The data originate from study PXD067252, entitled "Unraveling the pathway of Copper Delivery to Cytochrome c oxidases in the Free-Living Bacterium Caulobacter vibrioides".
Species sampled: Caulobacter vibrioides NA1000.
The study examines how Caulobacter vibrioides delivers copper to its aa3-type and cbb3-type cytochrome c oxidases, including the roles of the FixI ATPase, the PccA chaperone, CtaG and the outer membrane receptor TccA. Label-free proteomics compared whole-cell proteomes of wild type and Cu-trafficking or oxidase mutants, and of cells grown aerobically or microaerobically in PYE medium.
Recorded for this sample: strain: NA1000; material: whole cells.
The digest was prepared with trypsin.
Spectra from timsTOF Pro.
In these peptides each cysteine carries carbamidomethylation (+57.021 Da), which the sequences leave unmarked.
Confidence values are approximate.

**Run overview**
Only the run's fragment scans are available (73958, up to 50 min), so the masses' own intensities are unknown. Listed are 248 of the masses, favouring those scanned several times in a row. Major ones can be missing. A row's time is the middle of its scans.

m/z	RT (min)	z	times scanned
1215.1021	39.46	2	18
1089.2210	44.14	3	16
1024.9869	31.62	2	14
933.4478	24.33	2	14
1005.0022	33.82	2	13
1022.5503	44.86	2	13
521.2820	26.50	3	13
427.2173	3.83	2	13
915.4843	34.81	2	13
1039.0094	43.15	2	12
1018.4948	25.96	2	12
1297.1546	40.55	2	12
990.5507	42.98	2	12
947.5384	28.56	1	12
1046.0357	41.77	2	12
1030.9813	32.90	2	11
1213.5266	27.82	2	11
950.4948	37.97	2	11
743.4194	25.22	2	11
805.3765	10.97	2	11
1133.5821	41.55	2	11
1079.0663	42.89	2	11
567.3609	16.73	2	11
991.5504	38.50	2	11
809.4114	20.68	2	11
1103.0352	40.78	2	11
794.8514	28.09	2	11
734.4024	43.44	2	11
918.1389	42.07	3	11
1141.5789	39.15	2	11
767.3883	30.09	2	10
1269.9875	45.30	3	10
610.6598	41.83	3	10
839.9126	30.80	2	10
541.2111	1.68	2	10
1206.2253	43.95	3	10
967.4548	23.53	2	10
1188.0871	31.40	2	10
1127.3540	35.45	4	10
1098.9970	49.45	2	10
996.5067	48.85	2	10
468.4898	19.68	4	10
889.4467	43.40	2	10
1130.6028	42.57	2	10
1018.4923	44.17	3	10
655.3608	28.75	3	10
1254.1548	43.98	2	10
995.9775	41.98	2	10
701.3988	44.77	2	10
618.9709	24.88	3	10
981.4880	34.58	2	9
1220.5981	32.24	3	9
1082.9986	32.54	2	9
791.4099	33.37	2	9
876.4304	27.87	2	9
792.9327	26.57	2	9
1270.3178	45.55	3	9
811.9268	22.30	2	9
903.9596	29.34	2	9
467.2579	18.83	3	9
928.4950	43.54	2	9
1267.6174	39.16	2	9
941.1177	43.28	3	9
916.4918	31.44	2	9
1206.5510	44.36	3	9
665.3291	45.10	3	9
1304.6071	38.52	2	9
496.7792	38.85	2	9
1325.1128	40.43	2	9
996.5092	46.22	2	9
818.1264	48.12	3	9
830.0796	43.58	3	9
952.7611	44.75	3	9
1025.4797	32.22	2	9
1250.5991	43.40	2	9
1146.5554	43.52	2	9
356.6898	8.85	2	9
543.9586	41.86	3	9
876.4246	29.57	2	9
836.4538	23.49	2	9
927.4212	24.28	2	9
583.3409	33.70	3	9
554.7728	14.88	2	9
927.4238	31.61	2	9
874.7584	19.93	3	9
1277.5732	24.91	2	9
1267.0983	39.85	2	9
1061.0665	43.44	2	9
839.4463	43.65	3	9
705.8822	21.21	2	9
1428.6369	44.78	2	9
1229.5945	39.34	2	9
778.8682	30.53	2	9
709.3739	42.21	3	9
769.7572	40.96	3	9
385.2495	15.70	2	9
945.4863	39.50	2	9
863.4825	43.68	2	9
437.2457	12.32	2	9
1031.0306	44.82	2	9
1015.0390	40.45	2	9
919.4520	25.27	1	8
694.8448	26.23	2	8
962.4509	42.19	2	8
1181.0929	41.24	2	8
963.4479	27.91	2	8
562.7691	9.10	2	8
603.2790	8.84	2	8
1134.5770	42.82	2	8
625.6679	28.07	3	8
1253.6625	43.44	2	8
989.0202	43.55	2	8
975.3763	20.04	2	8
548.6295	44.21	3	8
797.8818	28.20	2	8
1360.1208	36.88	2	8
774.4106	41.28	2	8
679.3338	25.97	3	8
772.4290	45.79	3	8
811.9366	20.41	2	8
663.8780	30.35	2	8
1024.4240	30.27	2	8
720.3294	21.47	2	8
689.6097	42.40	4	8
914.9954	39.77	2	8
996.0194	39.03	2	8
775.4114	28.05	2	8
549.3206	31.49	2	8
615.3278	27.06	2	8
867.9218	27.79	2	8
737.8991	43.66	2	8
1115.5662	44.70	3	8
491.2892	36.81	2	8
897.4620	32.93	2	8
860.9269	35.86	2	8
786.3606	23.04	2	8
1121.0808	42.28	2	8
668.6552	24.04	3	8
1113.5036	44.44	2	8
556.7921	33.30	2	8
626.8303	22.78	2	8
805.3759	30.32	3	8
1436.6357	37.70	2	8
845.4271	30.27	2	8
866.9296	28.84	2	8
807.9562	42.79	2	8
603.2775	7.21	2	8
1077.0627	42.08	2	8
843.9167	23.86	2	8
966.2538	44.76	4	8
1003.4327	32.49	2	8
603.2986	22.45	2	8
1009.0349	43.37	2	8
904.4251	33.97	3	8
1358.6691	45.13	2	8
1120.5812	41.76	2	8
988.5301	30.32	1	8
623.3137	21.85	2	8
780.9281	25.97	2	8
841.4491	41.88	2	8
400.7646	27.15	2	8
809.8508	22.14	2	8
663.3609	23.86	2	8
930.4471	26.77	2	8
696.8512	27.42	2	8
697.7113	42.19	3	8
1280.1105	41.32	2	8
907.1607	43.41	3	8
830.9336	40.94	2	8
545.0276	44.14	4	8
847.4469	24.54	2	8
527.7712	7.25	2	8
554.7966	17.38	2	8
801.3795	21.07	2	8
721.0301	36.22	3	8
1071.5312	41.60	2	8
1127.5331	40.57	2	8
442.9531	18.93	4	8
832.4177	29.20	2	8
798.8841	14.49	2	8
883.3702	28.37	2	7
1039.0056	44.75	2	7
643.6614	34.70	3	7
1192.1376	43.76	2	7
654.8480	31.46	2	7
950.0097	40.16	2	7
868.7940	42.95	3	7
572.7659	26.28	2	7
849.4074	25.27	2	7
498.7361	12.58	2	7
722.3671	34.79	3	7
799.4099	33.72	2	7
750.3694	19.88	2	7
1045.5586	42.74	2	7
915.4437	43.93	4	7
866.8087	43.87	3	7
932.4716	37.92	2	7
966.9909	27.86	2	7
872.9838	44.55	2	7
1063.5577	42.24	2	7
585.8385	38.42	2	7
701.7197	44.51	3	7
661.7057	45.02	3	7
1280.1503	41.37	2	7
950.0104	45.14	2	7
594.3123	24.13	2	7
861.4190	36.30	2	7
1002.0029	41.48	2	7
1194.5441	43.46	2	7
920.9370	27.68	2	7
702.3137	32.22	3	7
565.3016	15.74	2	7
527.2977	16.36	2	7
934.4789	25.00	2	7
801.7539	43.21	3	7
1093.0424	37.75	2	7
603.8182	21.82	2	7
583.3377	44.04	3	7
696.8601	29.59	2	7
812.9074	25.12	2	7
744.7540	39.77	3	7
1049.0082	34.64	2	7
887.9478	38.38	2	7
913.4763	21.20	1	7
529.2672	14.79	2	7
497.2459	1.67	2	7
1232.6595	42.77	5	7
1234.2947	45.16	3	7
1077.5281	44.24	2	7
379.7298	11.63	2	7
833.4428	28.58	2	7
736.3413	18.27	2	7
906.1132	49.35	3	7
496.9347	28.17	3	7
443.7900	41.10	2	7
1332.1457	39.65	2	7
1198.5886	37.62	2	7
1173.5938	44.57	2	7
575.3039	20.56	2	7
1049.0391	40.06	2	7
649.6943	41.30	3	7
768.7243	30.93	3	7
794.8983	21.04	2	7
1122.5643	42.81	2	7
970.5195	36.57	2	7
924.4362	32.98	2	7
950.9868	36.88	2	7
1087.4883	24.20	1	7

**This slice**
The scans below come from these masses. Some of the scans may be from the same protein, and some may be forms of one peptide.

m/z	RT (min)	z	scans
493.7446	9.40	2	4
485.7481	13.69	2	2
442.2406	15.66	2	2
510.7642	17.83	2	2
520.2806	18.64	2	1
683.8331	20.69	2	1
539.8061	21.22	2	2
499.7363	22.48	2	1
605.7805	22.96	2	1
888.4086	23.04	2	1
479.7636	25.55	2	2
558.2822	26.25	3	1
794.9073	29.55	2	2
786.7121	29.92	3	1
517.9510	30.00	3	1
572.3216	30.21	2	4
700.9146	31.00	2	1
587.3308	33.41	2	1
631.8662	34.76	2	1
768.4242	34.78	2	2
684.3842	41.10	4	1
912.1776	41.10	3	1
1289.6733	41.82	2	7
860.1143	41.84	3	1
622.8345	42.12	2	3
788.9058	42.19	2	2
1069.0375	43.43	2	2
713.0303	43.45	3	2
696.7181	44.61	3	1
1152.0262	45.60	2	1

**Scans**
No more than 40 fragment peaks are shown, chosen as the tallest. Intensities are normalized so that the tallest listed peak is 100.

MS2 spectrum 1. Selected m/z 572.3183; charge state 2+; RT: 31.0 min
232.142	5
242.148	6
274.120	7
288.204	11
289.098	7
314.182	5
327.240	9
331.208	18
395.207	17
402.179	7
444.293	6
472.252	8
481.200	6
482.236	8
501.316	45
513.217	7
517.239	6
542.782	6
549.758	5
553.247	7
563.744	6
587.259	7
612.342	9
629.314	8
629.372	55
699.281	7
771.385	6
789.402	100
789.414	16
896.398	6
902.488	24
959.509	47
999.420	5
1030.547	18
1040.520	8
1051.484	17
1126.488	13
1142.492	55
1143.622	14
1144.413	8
Ion assignments:
| m/z | ion |
|---|---|
| 232.142 | y2 |
| 242.148 | b3 |
| 274.120 | int. IC |
| 289.098 | int. CQ |
| 314.182 | y3-NH3 |
| 331.208 | y3 |
| 395.207 | y7++ |
| 402.179 | int. ICQ |
| 444.293 | y4 |
| 501.316 | y5 |
| 612.342 | y6-NH3 |
| 629.372 | y6 |
| 789.402 | y7 |
| 902.488 | y8 |
| 959.509 | y9 |
| 1030.547 | y10 |
Peptide candidates:
- LAGICQGIVGR [99%]

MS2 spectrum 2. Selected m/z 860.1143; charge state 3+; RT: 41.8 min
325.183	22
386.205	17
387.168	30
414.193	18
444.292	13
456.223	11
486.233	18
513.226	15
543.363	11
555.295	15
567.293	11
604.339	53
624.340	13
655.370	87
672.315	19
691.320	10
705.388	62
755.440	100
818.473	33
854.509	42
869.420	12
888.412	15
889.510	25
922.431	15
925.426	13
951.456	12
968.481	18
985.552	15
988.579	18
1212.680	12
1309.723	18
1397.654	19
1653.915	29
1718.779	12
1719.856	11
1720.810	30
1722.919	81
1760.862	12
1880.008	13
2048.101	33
Ion assignments:
| m/z | ion |
|---|---|
| 513.226 | b5-H2O |
| 604.339 | y6 |
| 705.388 | y7 |
| 818.473 | y8 |
| 889.510 | y9 |
| 925.426 | b9 |
| 988.579 | y10 |
| 1653.915 | y17 |
| 1760.862 | b18 |
| 1880.008 | y19 |
| 2048.101 | y21 |
Peptide candidates:
- VDQSTPAPEPPISDGVVALTGASTLR [90%]

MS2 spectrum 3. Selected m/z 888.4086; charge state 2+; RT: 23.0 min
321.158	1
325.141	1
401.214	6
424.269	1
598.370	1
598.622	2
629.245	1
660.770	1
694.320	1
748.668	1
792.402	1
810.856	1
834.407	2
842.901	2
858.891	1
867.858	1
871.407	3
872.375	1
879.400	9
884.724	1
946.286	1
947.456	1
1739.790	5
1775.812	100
Ion assignments:
| m/z | ion |
|---|---|
| 401.214 | y3 |
| 879.400 | precursor-H2O++ |
| 1775.812 | precursor |
Peptide candidates:
- EALRPFCDDRDPER [60%]

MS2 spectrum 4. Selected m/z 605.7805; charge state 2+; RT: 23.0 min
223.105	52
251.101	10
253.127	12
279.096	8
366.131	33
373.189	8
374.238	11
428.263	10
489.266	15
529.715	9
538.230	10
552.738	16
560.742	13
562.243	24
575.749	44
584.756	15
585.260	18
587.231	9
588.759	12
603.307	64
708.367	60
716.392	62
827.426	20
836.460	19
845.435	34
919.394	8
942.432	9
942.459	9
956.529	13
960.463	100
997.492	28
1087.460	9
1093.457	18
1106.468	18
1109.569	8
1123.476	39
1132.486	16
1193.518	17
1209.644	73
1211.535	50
Ion assignments:
| m/z | ion |
|---|---|
| 223.105 | a2 |
| 251.101 | b2 |
| 279.096 | int. YD |
| 366.131 | b3 |
| 374.238 | y3 |
| 489.266 | y4 |
| 603.307 | y5 |
| 716.392 | y6 |
| 827.426 | y7-H2O |
| 845.435 | y7 |
| 942.459 | y8-H2O |
| 960.463 | y8 |
Peptide candidates:
- SYDELNDVQK [99%]

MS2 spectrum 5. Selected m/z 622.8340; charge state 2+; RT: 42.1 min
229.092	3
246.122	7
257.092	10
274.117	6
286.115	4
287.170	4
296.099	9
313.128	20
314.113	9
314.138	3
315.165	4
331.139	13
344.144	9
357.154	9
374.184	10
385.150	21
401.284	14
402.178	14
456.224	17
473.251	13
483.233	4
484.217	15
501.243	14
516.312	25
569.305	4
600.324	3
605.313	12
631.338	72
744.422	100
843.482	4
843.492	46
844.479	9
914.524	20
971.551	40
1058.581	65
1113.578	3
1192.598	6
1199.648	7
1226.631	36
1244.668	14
Ion assignments:
| m/z | ion |
|---|---|
| 246.122 | a2 |
| 274.117 | b2 |
| 313.128 | b3-H2O |
| 315.165 | int. SGAV |
| 331.139 | b3 |
| 344.144 | int. IDD |
| 374.184 | a4 |
| 401.284 | y3 |
| 402.178 | b4 |
| 473.251 | a5 |
| 483.233 | b5-H2O |
| 501.243 | b5 |
| 516.312 | y4 |
| 631.338 | y5 |
| 744.422 | y6 |
| 843.492 | y7 |
| 914.524 | y8 |
| 971.551 | y9 |
| 1058.581 | y10 |
Peptide candidates:
- WSGAVIDDILR [99%]

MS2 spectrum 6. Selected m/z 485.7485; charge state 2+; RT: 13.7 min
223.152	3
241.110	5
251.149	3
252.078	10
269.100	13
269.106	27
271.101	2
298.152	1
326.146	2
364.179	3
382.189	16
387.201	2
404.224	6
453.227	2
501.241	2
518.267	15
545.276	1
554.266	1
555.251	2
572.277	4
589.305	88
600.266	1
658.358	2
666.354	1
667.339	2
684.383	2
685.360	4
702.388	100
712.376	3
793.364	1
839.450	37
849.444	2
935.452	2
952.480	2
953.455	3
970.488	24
Ion assignments:
| m/z | ion |
|---|---|
| 241.110 | a2 |
| 251.149 | int. HI |
| 269.106 | b2 |
| 364.179 | b3-H2O |
| 382.189 | b3 |
| 387.201 | y4-NH3 |
| 404.224 | y4 |
| 453.227 | b4 |
| 501.241 | y5-NH3 |
| 518.267 | y5 |
| 572.277 | y6-NH3 |
| 589.305 | y6 |
| 684.383 | y7-H2O |
| 685.360 | y7-NH3 |
| 702.388 | y7 |
| 839.450 | y8 |
| 970.488 | precursor |
Peptide candidates:
- MHIANGTAR [99%]

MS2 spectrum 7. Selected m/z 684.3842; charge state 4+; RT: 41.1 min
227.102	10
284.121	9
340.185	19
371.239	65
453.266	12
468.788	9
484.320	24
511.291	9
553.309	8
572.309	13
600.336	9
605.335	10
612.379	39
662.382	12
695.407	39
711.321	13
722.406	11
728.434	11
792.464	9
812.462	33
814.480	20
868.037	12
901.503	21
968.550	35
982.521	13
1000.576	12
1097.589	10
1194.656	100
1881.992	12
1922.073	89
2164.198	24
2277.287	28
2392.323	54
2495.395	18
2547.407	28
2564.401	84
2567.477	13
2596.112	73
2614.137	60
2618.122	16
Ion assignments:
| m/z | ion |
|---|---|
| 227.102 | int. PE |
| 340.185 | int. PEL |
| 371.239 | y3 |
| 453.266 | int. PELL |
| 484.320 | y4 |
| 600.336 | int. PELLF |
| 612.379 | y5 |
| 728.434 | int. PELLFK |
| 812.462 | y7 |
| 968.550 | y9 |
| 1097.589 | y10 |
| 1194.656 | y11 |
| 1922.073 | y17 |
| 2164.198 | y20 |
| 2277.287 | y21 |
| 2392.323 | y22 |
| 2547.407 | y24-NH3 |
| 2564.401 | y24 |
Peptide candidates:
- GLATDLGGKPELLFKPEGVEAQLPVR [90%]

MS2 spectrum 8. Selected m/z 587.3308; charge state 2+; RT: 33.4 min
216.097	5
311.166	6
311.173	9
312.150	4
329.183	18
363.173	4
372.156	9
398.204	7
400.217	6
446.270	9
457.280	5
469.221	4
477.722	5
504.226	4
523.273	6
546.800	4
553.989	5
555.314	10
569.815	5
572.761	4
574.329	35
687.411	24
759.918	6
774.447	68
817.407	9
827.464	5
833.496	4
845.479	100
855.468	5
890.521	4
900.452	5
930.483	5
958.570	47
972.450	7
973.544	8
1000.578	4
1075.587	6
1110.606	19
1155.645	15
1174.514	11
Ion assignments:
| m/z | ion |
|---|---|
| 216.097 | b2 |
| 311.173 | b3-H2O |
| 312.150 | b3-NH3 |
| 329.183 | b3 |
| 400.217 | b4 |
| 446.270 | y4 |
| 574.329 | y5 |
| 687.411 | y6 |
| 774.447 | y7 |
| 827.464 | y8-H2O |
| 845.479 | y8 |
| 958.570 | y9 |
Peptide candidates:
- NTLASIQSIAR [99%]

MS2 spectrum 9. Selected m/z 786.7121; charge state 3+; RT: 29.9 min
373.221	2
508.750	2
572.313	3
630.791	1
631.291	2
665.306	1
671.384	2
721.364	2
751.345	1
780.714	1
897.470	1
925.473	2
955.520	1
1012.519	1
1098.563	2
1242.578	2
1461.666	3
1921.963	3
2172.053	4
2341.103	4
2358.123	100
Ion assignments:
| m/z | ion |
|---|---|
| 373.221 | y3 |
| 572.313 | y5 |
| 630.791 | b11++ |
| 665.306 | b12-H2O++ |
| 671.384 | y6 |
| 721.364 | b7 |
| 780.714 | precursor-H2O+++ |
| 897.470 | y8 |
| 925.473 | y17++ |
| 1098.563 | y11 |
| 1242.578 | b11-H2O |
| 1461.666 | b14 |
| 2172.053 | y20 |
| 2358.123 | precursor |
Peptide candidates:
- GENHALVHWSESGGPEVQAPTR [90%]

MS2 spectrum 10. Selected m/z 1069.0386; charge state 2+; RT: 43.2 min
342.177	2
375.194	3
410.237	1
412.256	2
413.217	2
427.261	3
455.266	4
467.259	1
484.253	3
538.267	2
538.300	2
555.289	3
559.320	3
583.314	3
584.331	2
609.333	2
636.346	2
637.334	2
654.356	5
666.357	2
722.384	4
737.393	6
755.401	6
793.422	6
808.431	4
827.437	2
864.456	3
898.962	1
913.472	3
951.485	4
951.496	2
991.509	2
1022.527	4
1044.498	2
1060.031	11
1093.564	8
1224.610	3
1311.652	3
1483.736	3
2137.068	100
Ion assignments:
| m/z | ion |
|---|---|
| 342.177 | b4 |
| 375.194 | y3 |
| 455.266 | b5 |
| 559.320 | y5 |
| 583.314 | b7 |
| 636.346 | b8-H2O |
| 637.334 | b8-NH3 |
| 654.356 | b8 |
| 722.384 | y6 |
| 737.393 | b9-H2O |
| 755.401 | b9 |
| 793.422 | y7 |
| 808.431 | b10-H2O |
| 864.456 | y8 |
| 913.472 | b11 |
| 951.485 | y9 |
| 1022.527 | y10 |
| 1044.498 | b12 |
| 1060.031 | precursor-H2O++ |
| 1093.564 | y11 |
| 1224.610 | y12 |
| 1311.652 | y13 |
| 1483.736 | y15 |
| 2137.068 | precursor |
Peptide candidates:
- VGGQLGAATASMAASAAYALEAR [99%]

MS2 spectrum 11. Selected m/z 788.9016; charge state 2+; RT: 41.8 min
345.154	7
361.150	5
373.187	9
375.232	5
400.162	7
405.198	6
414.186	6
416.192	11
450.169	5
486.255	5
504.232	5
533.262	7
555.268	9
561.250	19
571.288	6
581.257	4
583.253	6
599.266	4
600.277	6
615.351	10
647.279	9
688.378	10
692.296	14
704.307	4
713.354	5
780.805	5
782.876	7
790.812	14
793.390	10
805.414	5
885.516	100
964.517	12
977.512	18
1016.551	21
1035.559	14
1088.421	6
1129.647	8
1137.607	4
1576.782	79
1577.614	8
Ion assignments:
| m/z | ion |
|---|---|
| 375.232 | y3 |
| 583.253 | b6-NH3 |
| 600.277 | b6 |
| 713.354 | b7 |
| 793.390 | y7 |
| 977.512 | y9 |
Peptide candidates:
- TPMNGVLAMTDALSR [75%]
- GMMQLMPATASLVAR [10%]
Another sequence also explains some of the peaks.

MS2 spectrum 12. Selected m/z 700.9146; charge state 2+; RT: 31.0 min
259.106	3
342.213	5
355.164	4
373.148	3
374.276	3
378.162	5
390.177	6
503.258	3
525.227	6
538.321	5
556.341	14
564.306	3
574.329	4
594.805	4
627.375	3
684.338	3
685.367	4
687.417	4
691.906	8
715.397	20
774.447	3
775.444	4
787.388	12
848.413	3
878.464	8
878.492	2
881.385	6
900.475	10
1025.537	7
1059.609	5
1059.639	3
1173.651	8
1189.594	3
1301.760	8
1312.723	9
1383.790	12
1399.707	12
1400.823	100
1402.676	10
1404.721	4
Compared with scan 8, this peptide measures about 227.17 Da heavier. Shared peaks include scan 8's y5, y6 and y7. Shifted by that mass: that scan's b3 to 556.341 (b5 here), b4 to 627.375 (b6 here).
Ion assignments:
| m/z | ion |
|---|---|
| 342.213 | b3 |
| 556.341 | b5 |
| 574.329 | y5 |
| 627.375 | b6 |
| 687.417 | y6 |
| 691.906 | precursor-H2O++ |
| 774.447 | y7 |
| 1059.609 | y10 |
| 1173.651 | y11 |
| 1301.760 | y12 |
| 1400.823 | precursor |
Peptide candidates:
- VKNTLASIQSIAR [99%]
Apparently also in the isolation window: FQNILSPEQQAK, charge 2, m/z 701.87; its peaks: b3 390.177, b4 503.258, y7 787.388, y8 900.475

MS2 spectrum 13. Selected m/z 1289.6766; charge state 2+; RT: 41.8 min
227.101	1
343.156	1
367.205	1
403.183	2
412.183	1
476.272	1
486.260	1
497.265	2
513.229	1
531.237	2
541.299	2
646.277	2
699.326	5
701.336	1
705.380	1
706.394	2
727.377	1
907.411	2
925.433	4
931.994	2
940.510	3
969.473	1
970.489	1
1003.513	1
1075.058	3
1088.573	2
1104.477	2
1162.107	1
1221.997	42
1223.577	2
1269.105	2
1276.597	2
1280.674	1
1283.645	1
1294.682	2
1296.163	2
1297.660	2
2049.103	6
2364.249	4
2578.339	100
Ion assignments:
| m/z | ion |
|---|---|
| 343.156 | b3 |
| 412.183 | b4-H2O |
| 476.272 | y4 |
| 513.229 | b5-H2O |
| 531.237 | b5 |
| 699.326 | b7 |
| 705.380 | y7 |
| 907.411 | b9-H2O |
| 925.433 | b9 |
| 931.994 | y19-NH3++ |
| 940.510 | y19++ |
| 1075.058 | y22++ |
| 1280.674 | precursor-H2O++ |
| 2364.249 | y24 |
Peptide candidates:
- VDQSTPAPEPPISDGVVALTGASTLR [90%]

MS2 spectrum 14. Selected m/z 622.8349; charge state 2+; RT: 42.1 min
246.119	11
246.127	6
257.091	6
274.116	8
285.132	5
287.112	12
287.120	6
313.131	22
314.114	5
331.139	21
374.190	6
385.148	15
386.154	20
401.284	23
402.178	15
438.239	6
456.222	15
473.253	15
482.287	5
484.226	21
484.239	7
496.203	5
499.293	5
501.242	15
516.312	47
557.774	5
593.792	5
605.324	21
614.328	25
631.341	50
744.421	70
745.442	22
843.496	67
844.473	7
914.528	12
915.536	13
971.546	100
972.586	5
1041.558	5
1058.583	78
The same precursor as scan 5 and at about the same time. Recurring here: scan 5's y3, y4, y5, y6, y7, y8, y9 and y10.
Ion assignments:
| m/z | ion |
|---|---|
| 246.127 | a2 |
| 274.116 | b2 |
| 313.131 | b3-H2O |
| 331.139 | b3 |
| 401.284 | y3 |
| 402.178 | b4 |
| 473.253 | a5 |
| 499.293 | y4-NH3 |
| 501.242 | b5 |
| 516.312 | y4 |
| 614.328 | b6 |
| 631.341 | y5 |
| 744.421 | y6 |
| 843.496 | y7 |
| 914.528 | y8 |
| 915.536 | y8 isotope |
| 971.546 | y9 |
| 1041.558 | y10-NH3 |
| 1058.583 | y10 |
Peptide candidates:
- WSGAVIDDILR [99%]

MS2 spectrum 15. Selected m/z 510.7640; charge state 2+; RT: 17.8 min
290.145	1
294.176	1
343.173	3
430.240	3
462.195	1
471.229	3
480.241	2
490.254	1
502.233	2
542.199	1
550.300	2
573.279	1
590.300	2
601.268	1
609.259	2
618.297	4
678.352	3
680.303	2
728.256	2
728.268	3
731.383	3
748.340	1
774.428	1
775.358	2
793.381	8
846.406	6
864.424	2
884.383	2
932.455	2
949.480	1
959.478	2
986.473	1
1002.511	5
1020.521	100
Ion assignments:
| m/z | ion |
|---|---|
| 290.145 | y2 |
| 343.173 | b3 |
| 471.229 | b4 |
| 550.300 | y4 |
| 590.300 | a5 |
| 601.268 | b5-NH3 |
| 618.297 | b5 |
| 678.352 | y5 |
| 731.383 | b6 |
| 793.381 | y6 |
| 846.406 | b7 |
| 932.455 | y7-NH3 |
| 949.480 | y7 |
| 1020.521 | precursor |
Peptide candidates:
- ARDQFIDR [99%]

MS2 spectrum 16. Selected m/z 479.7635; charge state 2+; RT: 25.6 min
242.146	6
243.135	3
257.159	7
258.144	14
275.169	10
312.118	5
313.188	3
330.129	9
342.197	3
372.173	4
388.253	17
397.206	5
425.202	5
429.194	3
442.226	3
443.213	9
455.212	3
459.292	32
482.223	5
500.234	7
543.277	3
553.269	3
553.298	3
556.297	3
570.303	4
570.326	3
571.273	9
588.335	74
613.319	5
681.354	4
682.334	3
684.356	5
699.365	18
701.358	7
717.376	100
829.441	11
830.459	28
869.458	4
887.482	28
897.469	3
Ion assignments:
| m/z | ion |
|---|---|
| 242.146 | b3 |
| 243.135 | int. LE |
| 257.159 | y2-H2O |
| 258.144 | y2-NH3 |
| 275.169 | y2 |
| 312.118 | int. EEA-H2O |
| 313.188 | int. ALQ |
| 330.129 | int. EEA |
| 372.173 | int. LEE |
| 388.253 | y3 |
| 429.194 | int. GLEE |
| 442.226 | int. EALQ |
| 443.213 | int. LEEA |
| 459.292 | y4 |
| 482.223 | b5-H2O |
| 500.234 | b5 |
| 543.277 | a6 |
| 570.326 | y5-H2O |
| 571.273 | b6 |
| 588.335 | y5 |
| 684.356 | b7 |
| 699.365 | y6-H2O |
| 717.376 | y6 |
| 830.459 | y7 |
| 887.482 | y8 |
Peptide candidates:
- AGLEEALQK [99%]

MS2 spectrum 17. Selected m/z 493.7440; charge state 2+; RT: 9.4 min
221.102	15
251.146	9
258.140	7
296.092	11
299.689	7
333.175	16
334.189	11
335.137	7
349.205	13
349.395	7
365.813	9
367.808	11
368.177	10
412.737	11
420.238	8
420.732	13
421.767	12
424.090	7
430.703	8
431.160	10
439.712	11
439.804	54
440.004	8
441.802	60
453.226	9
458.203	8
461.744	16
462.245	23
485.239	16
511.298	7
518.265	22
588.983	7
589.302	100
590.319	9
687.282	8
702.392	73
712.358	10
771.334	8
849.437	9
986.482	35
Relative to scan 6, this peptide measures about 15.99 Da heavier. Recurring here: scan 6's y5, y6 and y7.
Ion assignments:
| m/z | ion |
|---|---|
| 221.102 | b2-CH4SO |
| 334.189 | b3-CH4SO |
| 461.744 | precursor-CH4SO++ |
| 485.239 | precursor-NH3++ |
| 518.265 | y5 |
| 589.302 | y6 |
| 702.392 | y7 |
| 986.482 | precursor |
Peptide candidates:
- M[Oxidation]HIANGTAR [90%]

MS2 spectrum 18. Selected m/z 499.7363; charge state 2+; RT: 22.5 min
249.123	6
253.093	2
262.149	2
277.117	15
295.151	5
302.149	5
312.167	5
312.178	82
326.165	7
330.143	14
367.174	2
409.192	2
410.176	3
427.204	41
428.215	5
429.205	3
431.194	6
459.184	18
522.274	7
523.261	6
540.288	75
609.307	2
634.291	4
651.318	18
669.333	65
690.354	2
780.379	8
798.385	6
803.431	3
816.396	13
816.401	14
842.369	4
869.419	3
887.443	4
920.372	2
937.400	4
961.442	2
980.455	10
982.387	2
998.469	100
Ion assignments:
| m/z | ion |
|---|---|
| 249.123 | int. FE-CO |
| 253.093 | int. DH |
| 277.117 | int. FE |
| 295.151 | y2-NH3 |
| 302.149 | a3 |
| 312.178 | y2 |
| 326.165 | y5-H2O++ |
| 330.143 | b3 |
| 409.192 | y3-H2O |
| 410.176 | y3-NH3 |
| 427.204 | y3 |
| 431.194 | a4 |
| 459.184 | b4 |
| 522.274 | y4-H2O |
| 523.261 | y4-NH3 |
| 540.288 | y4 |
| 651.318 | y5-H2O |
| 669.333 | y5 |
| 798.385 | y6-H2O |
| 816.401 | y6 |
| 869.419 | y7-H2O |
| 887.443 | y7 |
| 998.469 | precursor |
Peptide candidates:
- [Glu->pyro-Glu]-EAFELDHR [90%]

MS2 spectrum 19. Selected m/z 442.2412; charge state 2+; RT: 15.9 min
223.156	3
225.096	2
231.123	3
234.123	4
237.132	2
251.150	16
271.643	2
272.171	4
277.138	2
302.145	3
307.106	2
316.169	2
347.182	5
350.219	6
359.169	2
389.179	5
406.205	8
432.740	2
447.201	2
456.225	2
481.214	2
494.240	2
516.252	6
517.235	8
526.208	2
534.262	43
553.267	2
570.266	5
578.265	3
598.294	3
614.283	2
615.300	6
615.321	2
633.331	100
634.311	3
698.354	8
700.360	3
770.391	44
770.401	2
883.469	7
Ion assignments: none
Peptide candidates: not identified

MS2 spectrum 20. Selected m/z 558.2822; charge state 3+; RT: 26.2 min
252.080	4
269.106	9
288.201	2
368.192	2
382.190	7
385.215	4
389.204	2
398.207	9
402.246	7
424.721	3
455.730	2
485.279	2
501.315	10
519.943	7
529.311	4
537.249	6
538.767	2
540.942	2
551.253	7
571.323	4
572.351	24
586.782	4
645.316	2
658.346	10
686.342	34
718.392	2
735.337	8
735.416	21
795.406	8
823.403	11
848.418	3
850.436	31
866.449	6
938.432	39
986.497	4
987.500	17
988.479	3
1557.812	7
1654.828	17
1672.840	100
Ion assignments:
| m/z | ion |
|---|---|
| 288.201 | y2 |
| 368.192 | b3-NH3 |
| 385.215 | b3 |
| 402.246 | y3 |
| 501.315 | y4 |
| 519.943 | y13+++ |
| 551.253 | b9++ |
| 572.351 | y5 |
| 686.342 | b6 |
| 718.392 | y6-NH3 |
| 735.416 | y6 |
| 795.406 | a7 |
| 823.403 | b7 |
| 850.436 | y7 |
| 938.432 | b8 |
| 987.500 | y8 |
| 1557.812 | y13 |
| 1672.840 | precursor |
Peptide candidates:
- DRLTAEHDYAVNLR [99%]

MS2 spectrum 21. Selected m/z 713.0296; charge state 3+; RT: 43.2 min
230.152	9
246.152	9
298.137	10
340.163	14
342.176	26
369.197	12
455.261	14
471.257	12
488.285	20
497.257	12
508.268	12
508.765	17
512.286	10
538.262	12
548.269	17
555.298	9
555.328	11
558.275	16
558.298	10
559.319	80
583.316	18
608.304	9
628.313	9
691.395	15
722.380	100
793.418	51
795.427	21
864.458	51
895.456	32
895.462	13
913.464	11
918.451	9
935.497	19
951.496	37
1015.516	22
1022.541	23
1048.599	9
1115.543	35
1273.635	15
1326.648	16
The same neutral mass as scan 10, at another charge and at about the same time. The peaks in common include that scan's b7, b11, y5, y6, y7, y8, y9 and y10.
Ion assignments:
| m/z | ion |
|---|---|
| 246.152 | y2 |
| 342.176 | b4 |
| 455.261 | b5 |
| 471.257 | y4-NH3 |
| 488.285 | y4 |
| 512.286 | b6 |
| 555.328 | a7 |
| 559.319 | y5 |
| 583.316 | b7 |
| 722.380 | y6 |
| 793.418 | y7 |
| 864.458 | y8 |
| 895.462 | b11-H2O |
| 913.464 | b11 |
| 951.496 | y9 |
| 1022.541 | y10 |
| 1115.543 | b13 |
| 1273.635 | b15 |
| 1326.648 | b16-H2O |
Peptide candidates:
- VGGQLGAATASMAASAAYALEAR [99%]

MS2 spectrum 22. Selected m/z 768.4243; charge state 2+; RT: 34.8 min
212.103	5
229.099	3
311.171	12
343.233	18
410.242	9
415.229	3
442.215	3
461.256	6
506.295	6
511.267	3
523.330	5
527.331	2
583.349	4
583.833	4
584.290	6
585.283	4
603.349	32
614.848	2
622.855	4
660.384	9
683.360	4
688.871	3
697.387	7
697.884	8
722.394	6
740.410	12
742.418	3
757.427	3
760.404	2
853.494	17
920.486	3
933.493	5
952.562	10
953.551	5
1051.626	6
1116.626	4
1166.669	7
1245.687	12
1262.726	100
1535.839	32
Ion assignments:
| m/z | ion |
|---|---|
| 212.103 | int. PN |
| 229.099 | int. MP |
| 311.171 | int. PNV |
| 343.233 | y3 |
| 410.242 | int. PNVV |
| 442.215 | int. MPNV |
| 506.295 | y4 |
| 511.267 | int. LHPY |
| 583.349 | y10++ |
| 584.290 | b6 |
| 603.349 | y5 |
| 660.384 | int. PNVVLH |
| 683.360 | b7 |
| 688.871 | y12-NH3++ |
| 697.387 | y12++ |
| 697.884 | y12++ isotope |
| 740.410 | y6 |
| 853.494 | y7 |
| 933.493 | b9 |
| 952.562 | y8 |
| 1051.626 | y9 |
| 1245.687 | y11-NH3 |
| 1262.726 | y11 |
| 1535.839 | precursor |
Peptide candidates:
- AAMPNVVLHPYPVK [99%]

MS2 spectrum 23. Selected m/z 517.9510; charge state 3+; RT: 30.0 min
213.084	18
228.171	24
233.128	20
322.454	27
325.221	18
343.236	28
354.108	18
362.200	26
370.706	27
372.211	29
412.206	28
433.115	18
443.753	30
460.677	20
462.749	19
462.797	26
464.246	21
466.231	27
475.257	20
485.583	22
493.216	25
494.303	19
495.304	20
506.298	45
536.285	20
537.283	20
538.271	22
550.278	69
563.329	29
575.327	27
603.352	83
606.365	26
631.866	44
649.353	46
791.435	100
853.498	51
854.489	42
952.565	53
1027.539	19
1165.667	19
Compared with scan 22, this peptide measures about 16.00 Da heavier. The peaks in common include scan 22's y3, y4, y5, y7 and y8.
Ion assignments:
| m/z | ion |
|---|---|
| 228.171 | y2-H2O |
| 343.236 | y3 |
| 362.200 | y6-NH3++ |
| 370.706 | y6++ |
| 475.257 | b9++ |
| 506.298 | y4 |
| 536.285 | b6-CH4SO |
| 603.352 | y5 |
| 631.866 | y11++ |
| 853.498 | y7 |
| 952.565 | y8 |
| 1165.667 | y10 |
Peptide candidates:
- AAM[Oxidation]PNVVLHPYPVK [99%]

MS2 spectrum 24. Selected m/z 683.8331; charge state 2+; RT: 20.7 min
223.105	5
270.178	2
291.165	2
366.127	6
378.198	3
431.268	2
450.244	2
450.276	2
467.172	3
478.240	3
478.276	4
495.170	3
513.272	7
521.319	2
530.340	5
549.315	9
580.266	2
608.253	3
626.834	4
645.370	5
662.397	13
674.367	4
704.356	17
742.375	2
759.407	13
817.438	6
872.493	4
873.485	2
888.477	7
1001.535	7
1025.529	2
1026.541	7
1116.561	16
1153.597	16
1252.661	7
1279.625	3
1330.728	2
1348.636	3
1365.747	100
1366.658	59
Against scan 4, the neutral mass is about 156.11 Da heavier. Shared peaks include that scan's b3. Moved by the same mass: that scan's y3 to 530.340 (y4 here), y4 to 645.370 (y5 here), y5 to 759.407 (y6 here), y6 to 872.493 (y7 here), y7 to 1001.535 (y8 here).
Ion assignments:
| m/z | ion |
|---|---|
| 223.105 | a2 |
| 366.127 | b3 |
| 431.268 | y3 |
| 467.172 | a4 |
| 495.170 | b4 |
| 530.340 | y4 |
| 608.253 | b5 |
| 645.370 | y5 |
| 759.407 | y6 |
| 872.493 | y7 |
| 1001.535 | y8 |
| 1116.561 | y9 |
| 1279.625 | y10 |
| 1366.658 | precursor |
Peptide candidates:
- SYDELNDVQKR [99%]
Apparently also in the isolation window: LVGAHALPQTSSGK, charge 2, m/z 683.38; its peaks: b3 270.178, y3 291.165, y4 378.198, b5 478.276, b6 549.315, b7 662.397, y7 704.356, y8 817.438, y9 888.477, y10 1025.529, y12 1153.597, y13 1252.661

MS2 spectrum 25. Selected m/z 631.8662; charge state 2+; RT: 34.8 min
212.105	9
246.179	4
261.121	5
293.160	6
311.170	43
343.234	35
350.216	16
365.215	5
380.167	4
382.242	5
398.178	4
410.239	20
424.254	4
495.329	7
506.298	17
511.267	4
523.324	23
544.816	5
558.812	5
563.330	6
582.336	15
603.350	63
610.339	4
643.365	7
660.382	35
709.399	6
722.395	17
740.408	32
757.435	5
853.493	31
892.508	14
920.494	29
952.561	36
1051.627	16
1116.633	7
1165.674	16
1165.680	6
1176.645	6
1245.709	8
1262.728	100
Relative to scan 22, this peptide measures about 273.12 Da lighter. Recurring here: that scan's y3, y4, y5, y6, y7, y8 and y9. Shifted by that mass: that scan's b6 to 311.170 (b3 here), b7 to 410.239 (b4 here), b9 to 660.382 (b6 here).
Ion assignments:
| m/z | ion |
|---|---|
| 212.105 | b2 |
| 246.179 | y2 |
| 261.121 | int. PY |
| 293.160 | b3-H2O |
| 311.170 | b3 |
| 343.234 | y3 |
| 350.216 | int. VLH |
| 382.242 | a4 |
| 410.239 | b4 |
| 495.329 | a5 |
| 506.298 | y4 |
| 511.267 | int. LHPY |
| 523.324 | b5 |
| 558.812 | b10++ |
| 603.350 | y5 |
| 660.382 | b6 |
| 740.408 | y6 |
| 757.435 | b7 |
| 853.493 | y7 |
| 892.508 | a8 |
| 920.494 | b8 |
| 952.561 | y8 |
| 1051.627 | y9 |
| 1165.674 | y10 |
| 1262.728 | precursor |
Peptide candidates:
- PNVVLHPYPVK [99%]

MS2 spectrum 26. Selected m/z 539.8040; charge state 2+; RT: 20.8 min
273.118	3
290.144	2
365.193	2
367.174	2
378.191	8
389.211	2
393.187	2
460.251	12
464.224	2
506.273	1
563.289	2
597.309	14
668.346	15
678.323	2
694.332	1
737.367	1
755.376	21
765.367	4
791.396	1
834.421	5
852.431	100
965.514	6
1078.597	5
Ion assignments:
| m/z | ion |
|---|---|
| 273.118 | y2-NH3 |
| 290.144 | y2 |
| 367.174 | int. SAHA |
| 378.191 | y7++ |
| 389.211 | y3 |
| 393.187 | int. PSAH |
| 460.251 | y4 |
| 464.224 | int. PSAHA |
| 563.289 | int. PSAHAV |
| 597.309 | y5 |
| 668.346 | y6 |
| 737.367 | y7-H2O |
| 755.376 | y7 |
| 834.421 | y8-H2O |
| 852.431 | y8 |
| 965.514 | y9 |
| 1078.597 | precursor |
Peptide candidates:
- LLPSAHAVDR [99%]

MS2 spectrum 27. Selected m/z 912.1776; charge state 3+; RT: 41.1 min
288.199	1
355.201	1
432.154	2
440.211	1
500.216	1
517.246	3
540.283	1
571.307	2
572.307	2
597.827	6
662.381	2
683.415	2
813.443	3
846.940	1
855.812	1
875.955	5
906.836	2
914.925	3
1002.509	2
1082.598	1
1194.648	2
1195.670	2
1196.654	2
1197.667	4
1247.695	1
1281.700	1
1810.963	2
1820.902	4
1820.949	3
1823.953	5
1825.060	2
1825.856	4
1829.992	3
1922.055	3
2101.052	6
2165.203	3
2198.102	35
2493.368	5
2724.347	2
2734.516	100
Ion assignments:
| m/z | ion |
|---|---|
| 440.211 | b5-H2O |
| 571.307 | b6 |
| 597.827 | y11++ |
| 683.415 | y6 |
| 813.443 | b9 |
| 1082.598 | y20++ |
| 1194.648 | y11 |
| 1196.654 | y22++ |
| 1247.695 | b13-H2O |
| 1922.055 | y17 |
| 2493.368 | y23 |
| 2734.516 | precursor |
Peptide candidates:
- GLATDLGGKPELLFKPEGVEAQLPVR [60%]

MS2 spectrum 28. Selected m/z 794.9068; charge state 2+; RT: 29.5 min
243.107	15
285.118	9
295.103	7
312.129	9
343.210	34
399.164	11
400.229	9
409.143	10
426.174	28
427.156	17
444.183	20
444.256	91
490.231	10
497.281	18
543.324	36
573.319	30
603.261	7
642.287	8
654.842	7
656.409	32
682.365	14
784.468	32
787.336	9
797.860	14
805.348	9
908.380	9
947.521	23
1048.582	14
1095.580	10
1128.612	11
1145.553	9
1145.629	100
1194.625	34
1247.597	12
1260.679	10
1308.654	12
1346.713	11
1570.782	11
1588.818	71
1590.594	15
Ion assignments:
| m/z | ion |
|---|---|
| 243.107 | b3 |
| 312.129 | b4-H2O |
| 343.210 | y3 |
| 426.174 | b5-H2O |
| 427.156 | b5-NH3 |
| 444.183 | b5 |
| 444.256 | y4 |
| 490.231 | int. PTYQ |
| 543.324 | y5 |
| 573.319 | y10++ |
| 642.287 | b7 |
| 656.409 | y6 |
| 784.468 | y7 |
| 787.336 | b8-H2O |
| 805.348 | b8 |
| 947.521 | y8 |
| 1048.582 | y9 |
| 1128.612 | y10-NH3 |
| 1145.553 | b11 |
| 1145.629 | y10 |
| 1346.713 | y12 |
Peptide candidates:
- GGQSNPTYQLVTPAR [99%]

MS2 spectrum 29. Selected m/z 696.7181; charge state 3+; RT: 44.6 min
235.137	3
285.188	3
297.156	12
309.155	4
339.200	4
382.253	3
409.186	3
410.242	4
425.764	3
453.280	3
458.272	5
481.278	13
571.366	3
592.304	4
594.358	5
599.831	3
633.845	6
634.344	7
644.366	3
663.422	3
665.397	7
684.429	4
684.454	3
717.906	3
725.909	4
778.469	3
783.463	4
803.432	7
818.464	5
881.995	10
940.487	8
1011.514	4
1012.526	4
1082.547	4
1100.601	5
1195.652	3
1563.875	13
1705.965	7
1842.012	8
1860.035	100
Ion assignments:
| m/z | ion |
|---|---|
| 297.156 | int. PGAA |
| 409.186 | int. AAHE |
| 410.242 | int. PGAAL |
| 481.278 | int. PGAALA |
| 633.845 | y13++ |
| 634.344 | y13++ isotope |
| 725.909 | y15++ |
| 803.432 | y8 |
| 881.995 | y19++ |
| 940.487 | y9 |
| 1011.514 | y10 |
| 1012.526 | y10 isotope |
| 1082.547 | y11 |
| 1195.652 | y12 |
| 1563.875 | y16 |
| 1705.965 | y18 |
| 1842.012 | y20-H2O |
| 1860.035 | y20 |
Peptide candidates:
- VEPGAALALALAAHELGTNAAK [99%]

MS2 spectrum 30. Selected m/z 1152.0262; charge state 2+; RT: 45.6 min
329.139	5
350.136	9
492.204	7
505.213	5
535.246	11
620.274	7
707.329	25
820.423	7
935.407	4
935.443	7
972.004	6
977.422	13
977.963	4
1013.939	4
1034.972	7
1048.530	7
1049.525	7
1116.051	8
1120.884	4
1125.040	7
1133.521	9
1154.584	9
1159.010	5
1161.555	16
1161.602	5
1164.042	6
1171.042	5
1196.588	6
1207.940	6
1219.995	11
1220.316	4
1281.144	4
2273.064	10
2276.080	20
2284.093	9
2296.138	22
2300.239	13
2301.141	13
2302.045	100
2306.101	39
Ion assignments:
| m/z | ion |
|---|---|
| 350.136 | b3 |
| 492.204 | b5 |
| 535.246 | y5 |
| 620.274 | b7 |
| 707.329 | y7 |
| 820.423 | y8 |
| 935.443 | y9 |
| 977.422 | b10 |
| 1034.972 | y20++ |
| 1048.530 | y10 |
| 1049.525 | y10 isotope |
Peptide candidates:
- AYDAAGADELMFLDITASSEGR [90%]

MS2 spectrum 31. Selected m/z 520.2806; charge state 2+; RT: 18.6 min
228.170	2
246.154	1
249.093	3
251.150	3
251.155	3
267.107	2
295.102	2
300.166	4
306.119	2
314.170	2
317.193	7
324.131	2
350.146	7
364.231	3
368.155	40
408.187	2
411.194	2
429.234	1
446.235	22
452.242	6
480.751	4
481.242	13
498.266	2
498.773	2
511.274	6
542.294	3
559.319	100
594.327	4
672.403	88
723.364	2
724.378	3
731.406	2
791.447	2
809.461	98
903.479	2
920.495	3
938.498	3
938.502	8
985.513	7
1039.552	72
Ion assignments:
| m/z | ion |
|---|---|
| 246.154 | y2 |
| 251.150 | int. HL |
| 267.107 | int. EH |
| 300.166 | y3-NH3 |
| 314.170 | int. IEA |
| 317.193 | y3 |
| 350.146 | b3-H2O |
| 364.231 | int. HLI |
| 368.155 | b3 |
| 446.235 | y4 |
| 481.242 | b4 |
| 511.274 | precursor-H2O++ |
| 542.294 | y5-NH3 |
| 559.319 | y5 |
| 594.327 | b5 |
| 672.403 | y6 |
| 723.364 | b6 |
| 791.447 | y7-H2O |
| 809.461 | y7 |
| 920.495 | y8-H2O |
| 938.502 | y8 |
| 1039.552 | precursor |
Peptide candidates:
- TEHLIEAAR [99%]

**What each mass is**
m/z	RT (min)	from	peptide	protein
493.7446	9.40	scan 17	M[Oxidation]HIANGTAR	TspO protein (A0A0H3CEQ4)
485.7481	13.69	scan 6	MHIANGTAR	TspO protein (A0A0H3CEQ4)
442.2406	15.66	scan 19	unassigned	-
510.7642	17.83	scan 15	ARDQFIDR	histidine kinase (A0A0H3CBI6)
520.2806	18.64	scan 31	TEHLIEAAR	hisF
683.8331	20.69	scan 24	SYDELNDVQKR	Conserved hypothetical membrane protein (A0A0H3CBA6)
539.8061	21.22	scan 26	LLPSAHAVDR	Phosphotransferase family protein (A0A0H3C4Z9)
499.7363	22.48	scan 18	[Glu->pyro-Glu]-EAFELDHR	TspO protein (A0A0H3CEQ4)
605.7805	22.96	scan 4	SYDELNDVQK	Conserved hypothetical membrane protein (A0A0H3CBA6)
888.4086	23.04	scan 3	EALRPFCDDRDPER (uncertain)	histidine kinase (A0A0H3CBI6), if the peptide is right
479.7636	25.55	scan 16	AGLEEALQK	-
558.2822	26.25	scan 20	DRLTAEHDYAVNLR	Conserved hypothetical membrane protein (A0A0H3CBA6)
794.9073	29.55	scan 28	GGQSNPTYQLVTPAR	Phosphotransferase family protein (A0A0H3C4Z9)
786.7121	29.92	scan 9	GENHALVHWSESGGPEVQAPTR	histidine kinase (A0A0H3CBI6)
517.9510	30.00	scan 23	AAM[Oxidation]PNVVLHPYPVK	YdcF-like family protein (A0A0H3C9H1)
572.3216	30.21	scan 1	LAGICQGIVGR	Phosphotransferase family protein (A0A0H3C4Z9)
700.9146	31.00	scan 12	VKNTLASIQSIAR	histidine kinase (A0A0H3CBI6)
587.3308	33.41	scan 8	NTLASIQSIAR	histidine kinase (A0A0H3CBI6)
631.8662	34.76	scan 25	PNVVLHPYPVK	YdcF-like family protein (A0A0H3C9H1)
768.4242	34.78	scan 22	AAMPNVVLHPYPVK	YdcF-like family protein (A0A0H3C9H1)
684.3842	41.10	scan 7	GLATDLGGKPELLFKPEGVEAQLPVR	histidine kinase (A0A0H3CBI6)
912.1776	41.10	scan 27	GLATDLGGKPELLFKPEGVEAQLPVR (uncertain)	histidine kinase (A0A0H3CBI6), if the peptide is right
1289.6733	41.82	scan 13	VDQSTPAPEPPISDGVVALTGASTLR	YdcF-like family protein (A0A0H3C9H1)
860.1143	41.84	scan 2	VDQSTPAPEPPISDGVVALTGASTLR	YdcF-like family protein (A0A0H3C9H1)
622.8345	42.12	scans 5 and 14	WSGAVIDDILR	histidine kinase (A0A0H3CBI6)
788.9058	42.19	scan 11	TPMNGVLAMTDALSR (uncertain)	histidine kinase (A0A0H3CAQ3), if the peptide is right
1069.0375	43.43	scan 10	VGGQLGAATASMAASAAYALEAR	TspO protein (A0A0H3CEQ4)
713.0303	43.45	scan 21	VGGQLGAATASMAASAAYALEAR	TspO protein (A0A0H3CEQ4)
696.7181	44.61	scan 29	VEPGAALALALAAHELGTNAAK	histidine kinase (A0A0H3CBI6)
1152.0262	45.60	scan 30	AYDAAGADELMFLDITASSEGR	hisF

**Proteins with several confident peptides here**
- Scans 1, 26 and 28: 3 peptides of Phosphotransferase family protein (CCNA_00301, A0A0H3C4Z9). These scans cover residues 52-66, 78-87 and 316-326 of its 360 residues.
- Scans 2, 13, 22, 23 and 25: 3 peptides of YdcF-like family protein (CCNA_02301, A0A0H3C9H1). These scans cover residues 25-50 and 141-154 of its 205 residues.
- Scans 4, 20 and 24: 3 peptides of Conserved hypothetical membrane protein (CCNA_03059, A0A0H3CBA6). These scans cover residues 17-27 and 125-138 of its 185 residues.
- Scans 5, 7, 8, 9, 12, 14, 15 and 29: 7 peptides of histidine kinase (CCNA_03143, A0A0H3CBI6). These scans cover residues 393-405, 417-424, 440-450, 474-495, 514-535 and 546-571 of its 589 residues. Scans 3 and 27 may belong here too.
- Scans 6, 10, 17, 18 and 21: 3 peptides of TspO protein (CCNA_03369, A0A0H3CEQ4). These scans cover residues 1-9, 17-24 and 134-156 of its 191 residues.
- Scans 30 and 31: 2 peptides of Imidazole glycerol phosphate synthase subunit HisF (hisF, B8GW15). These scans cover residues 38-59 and 209-217 of its 260 residues.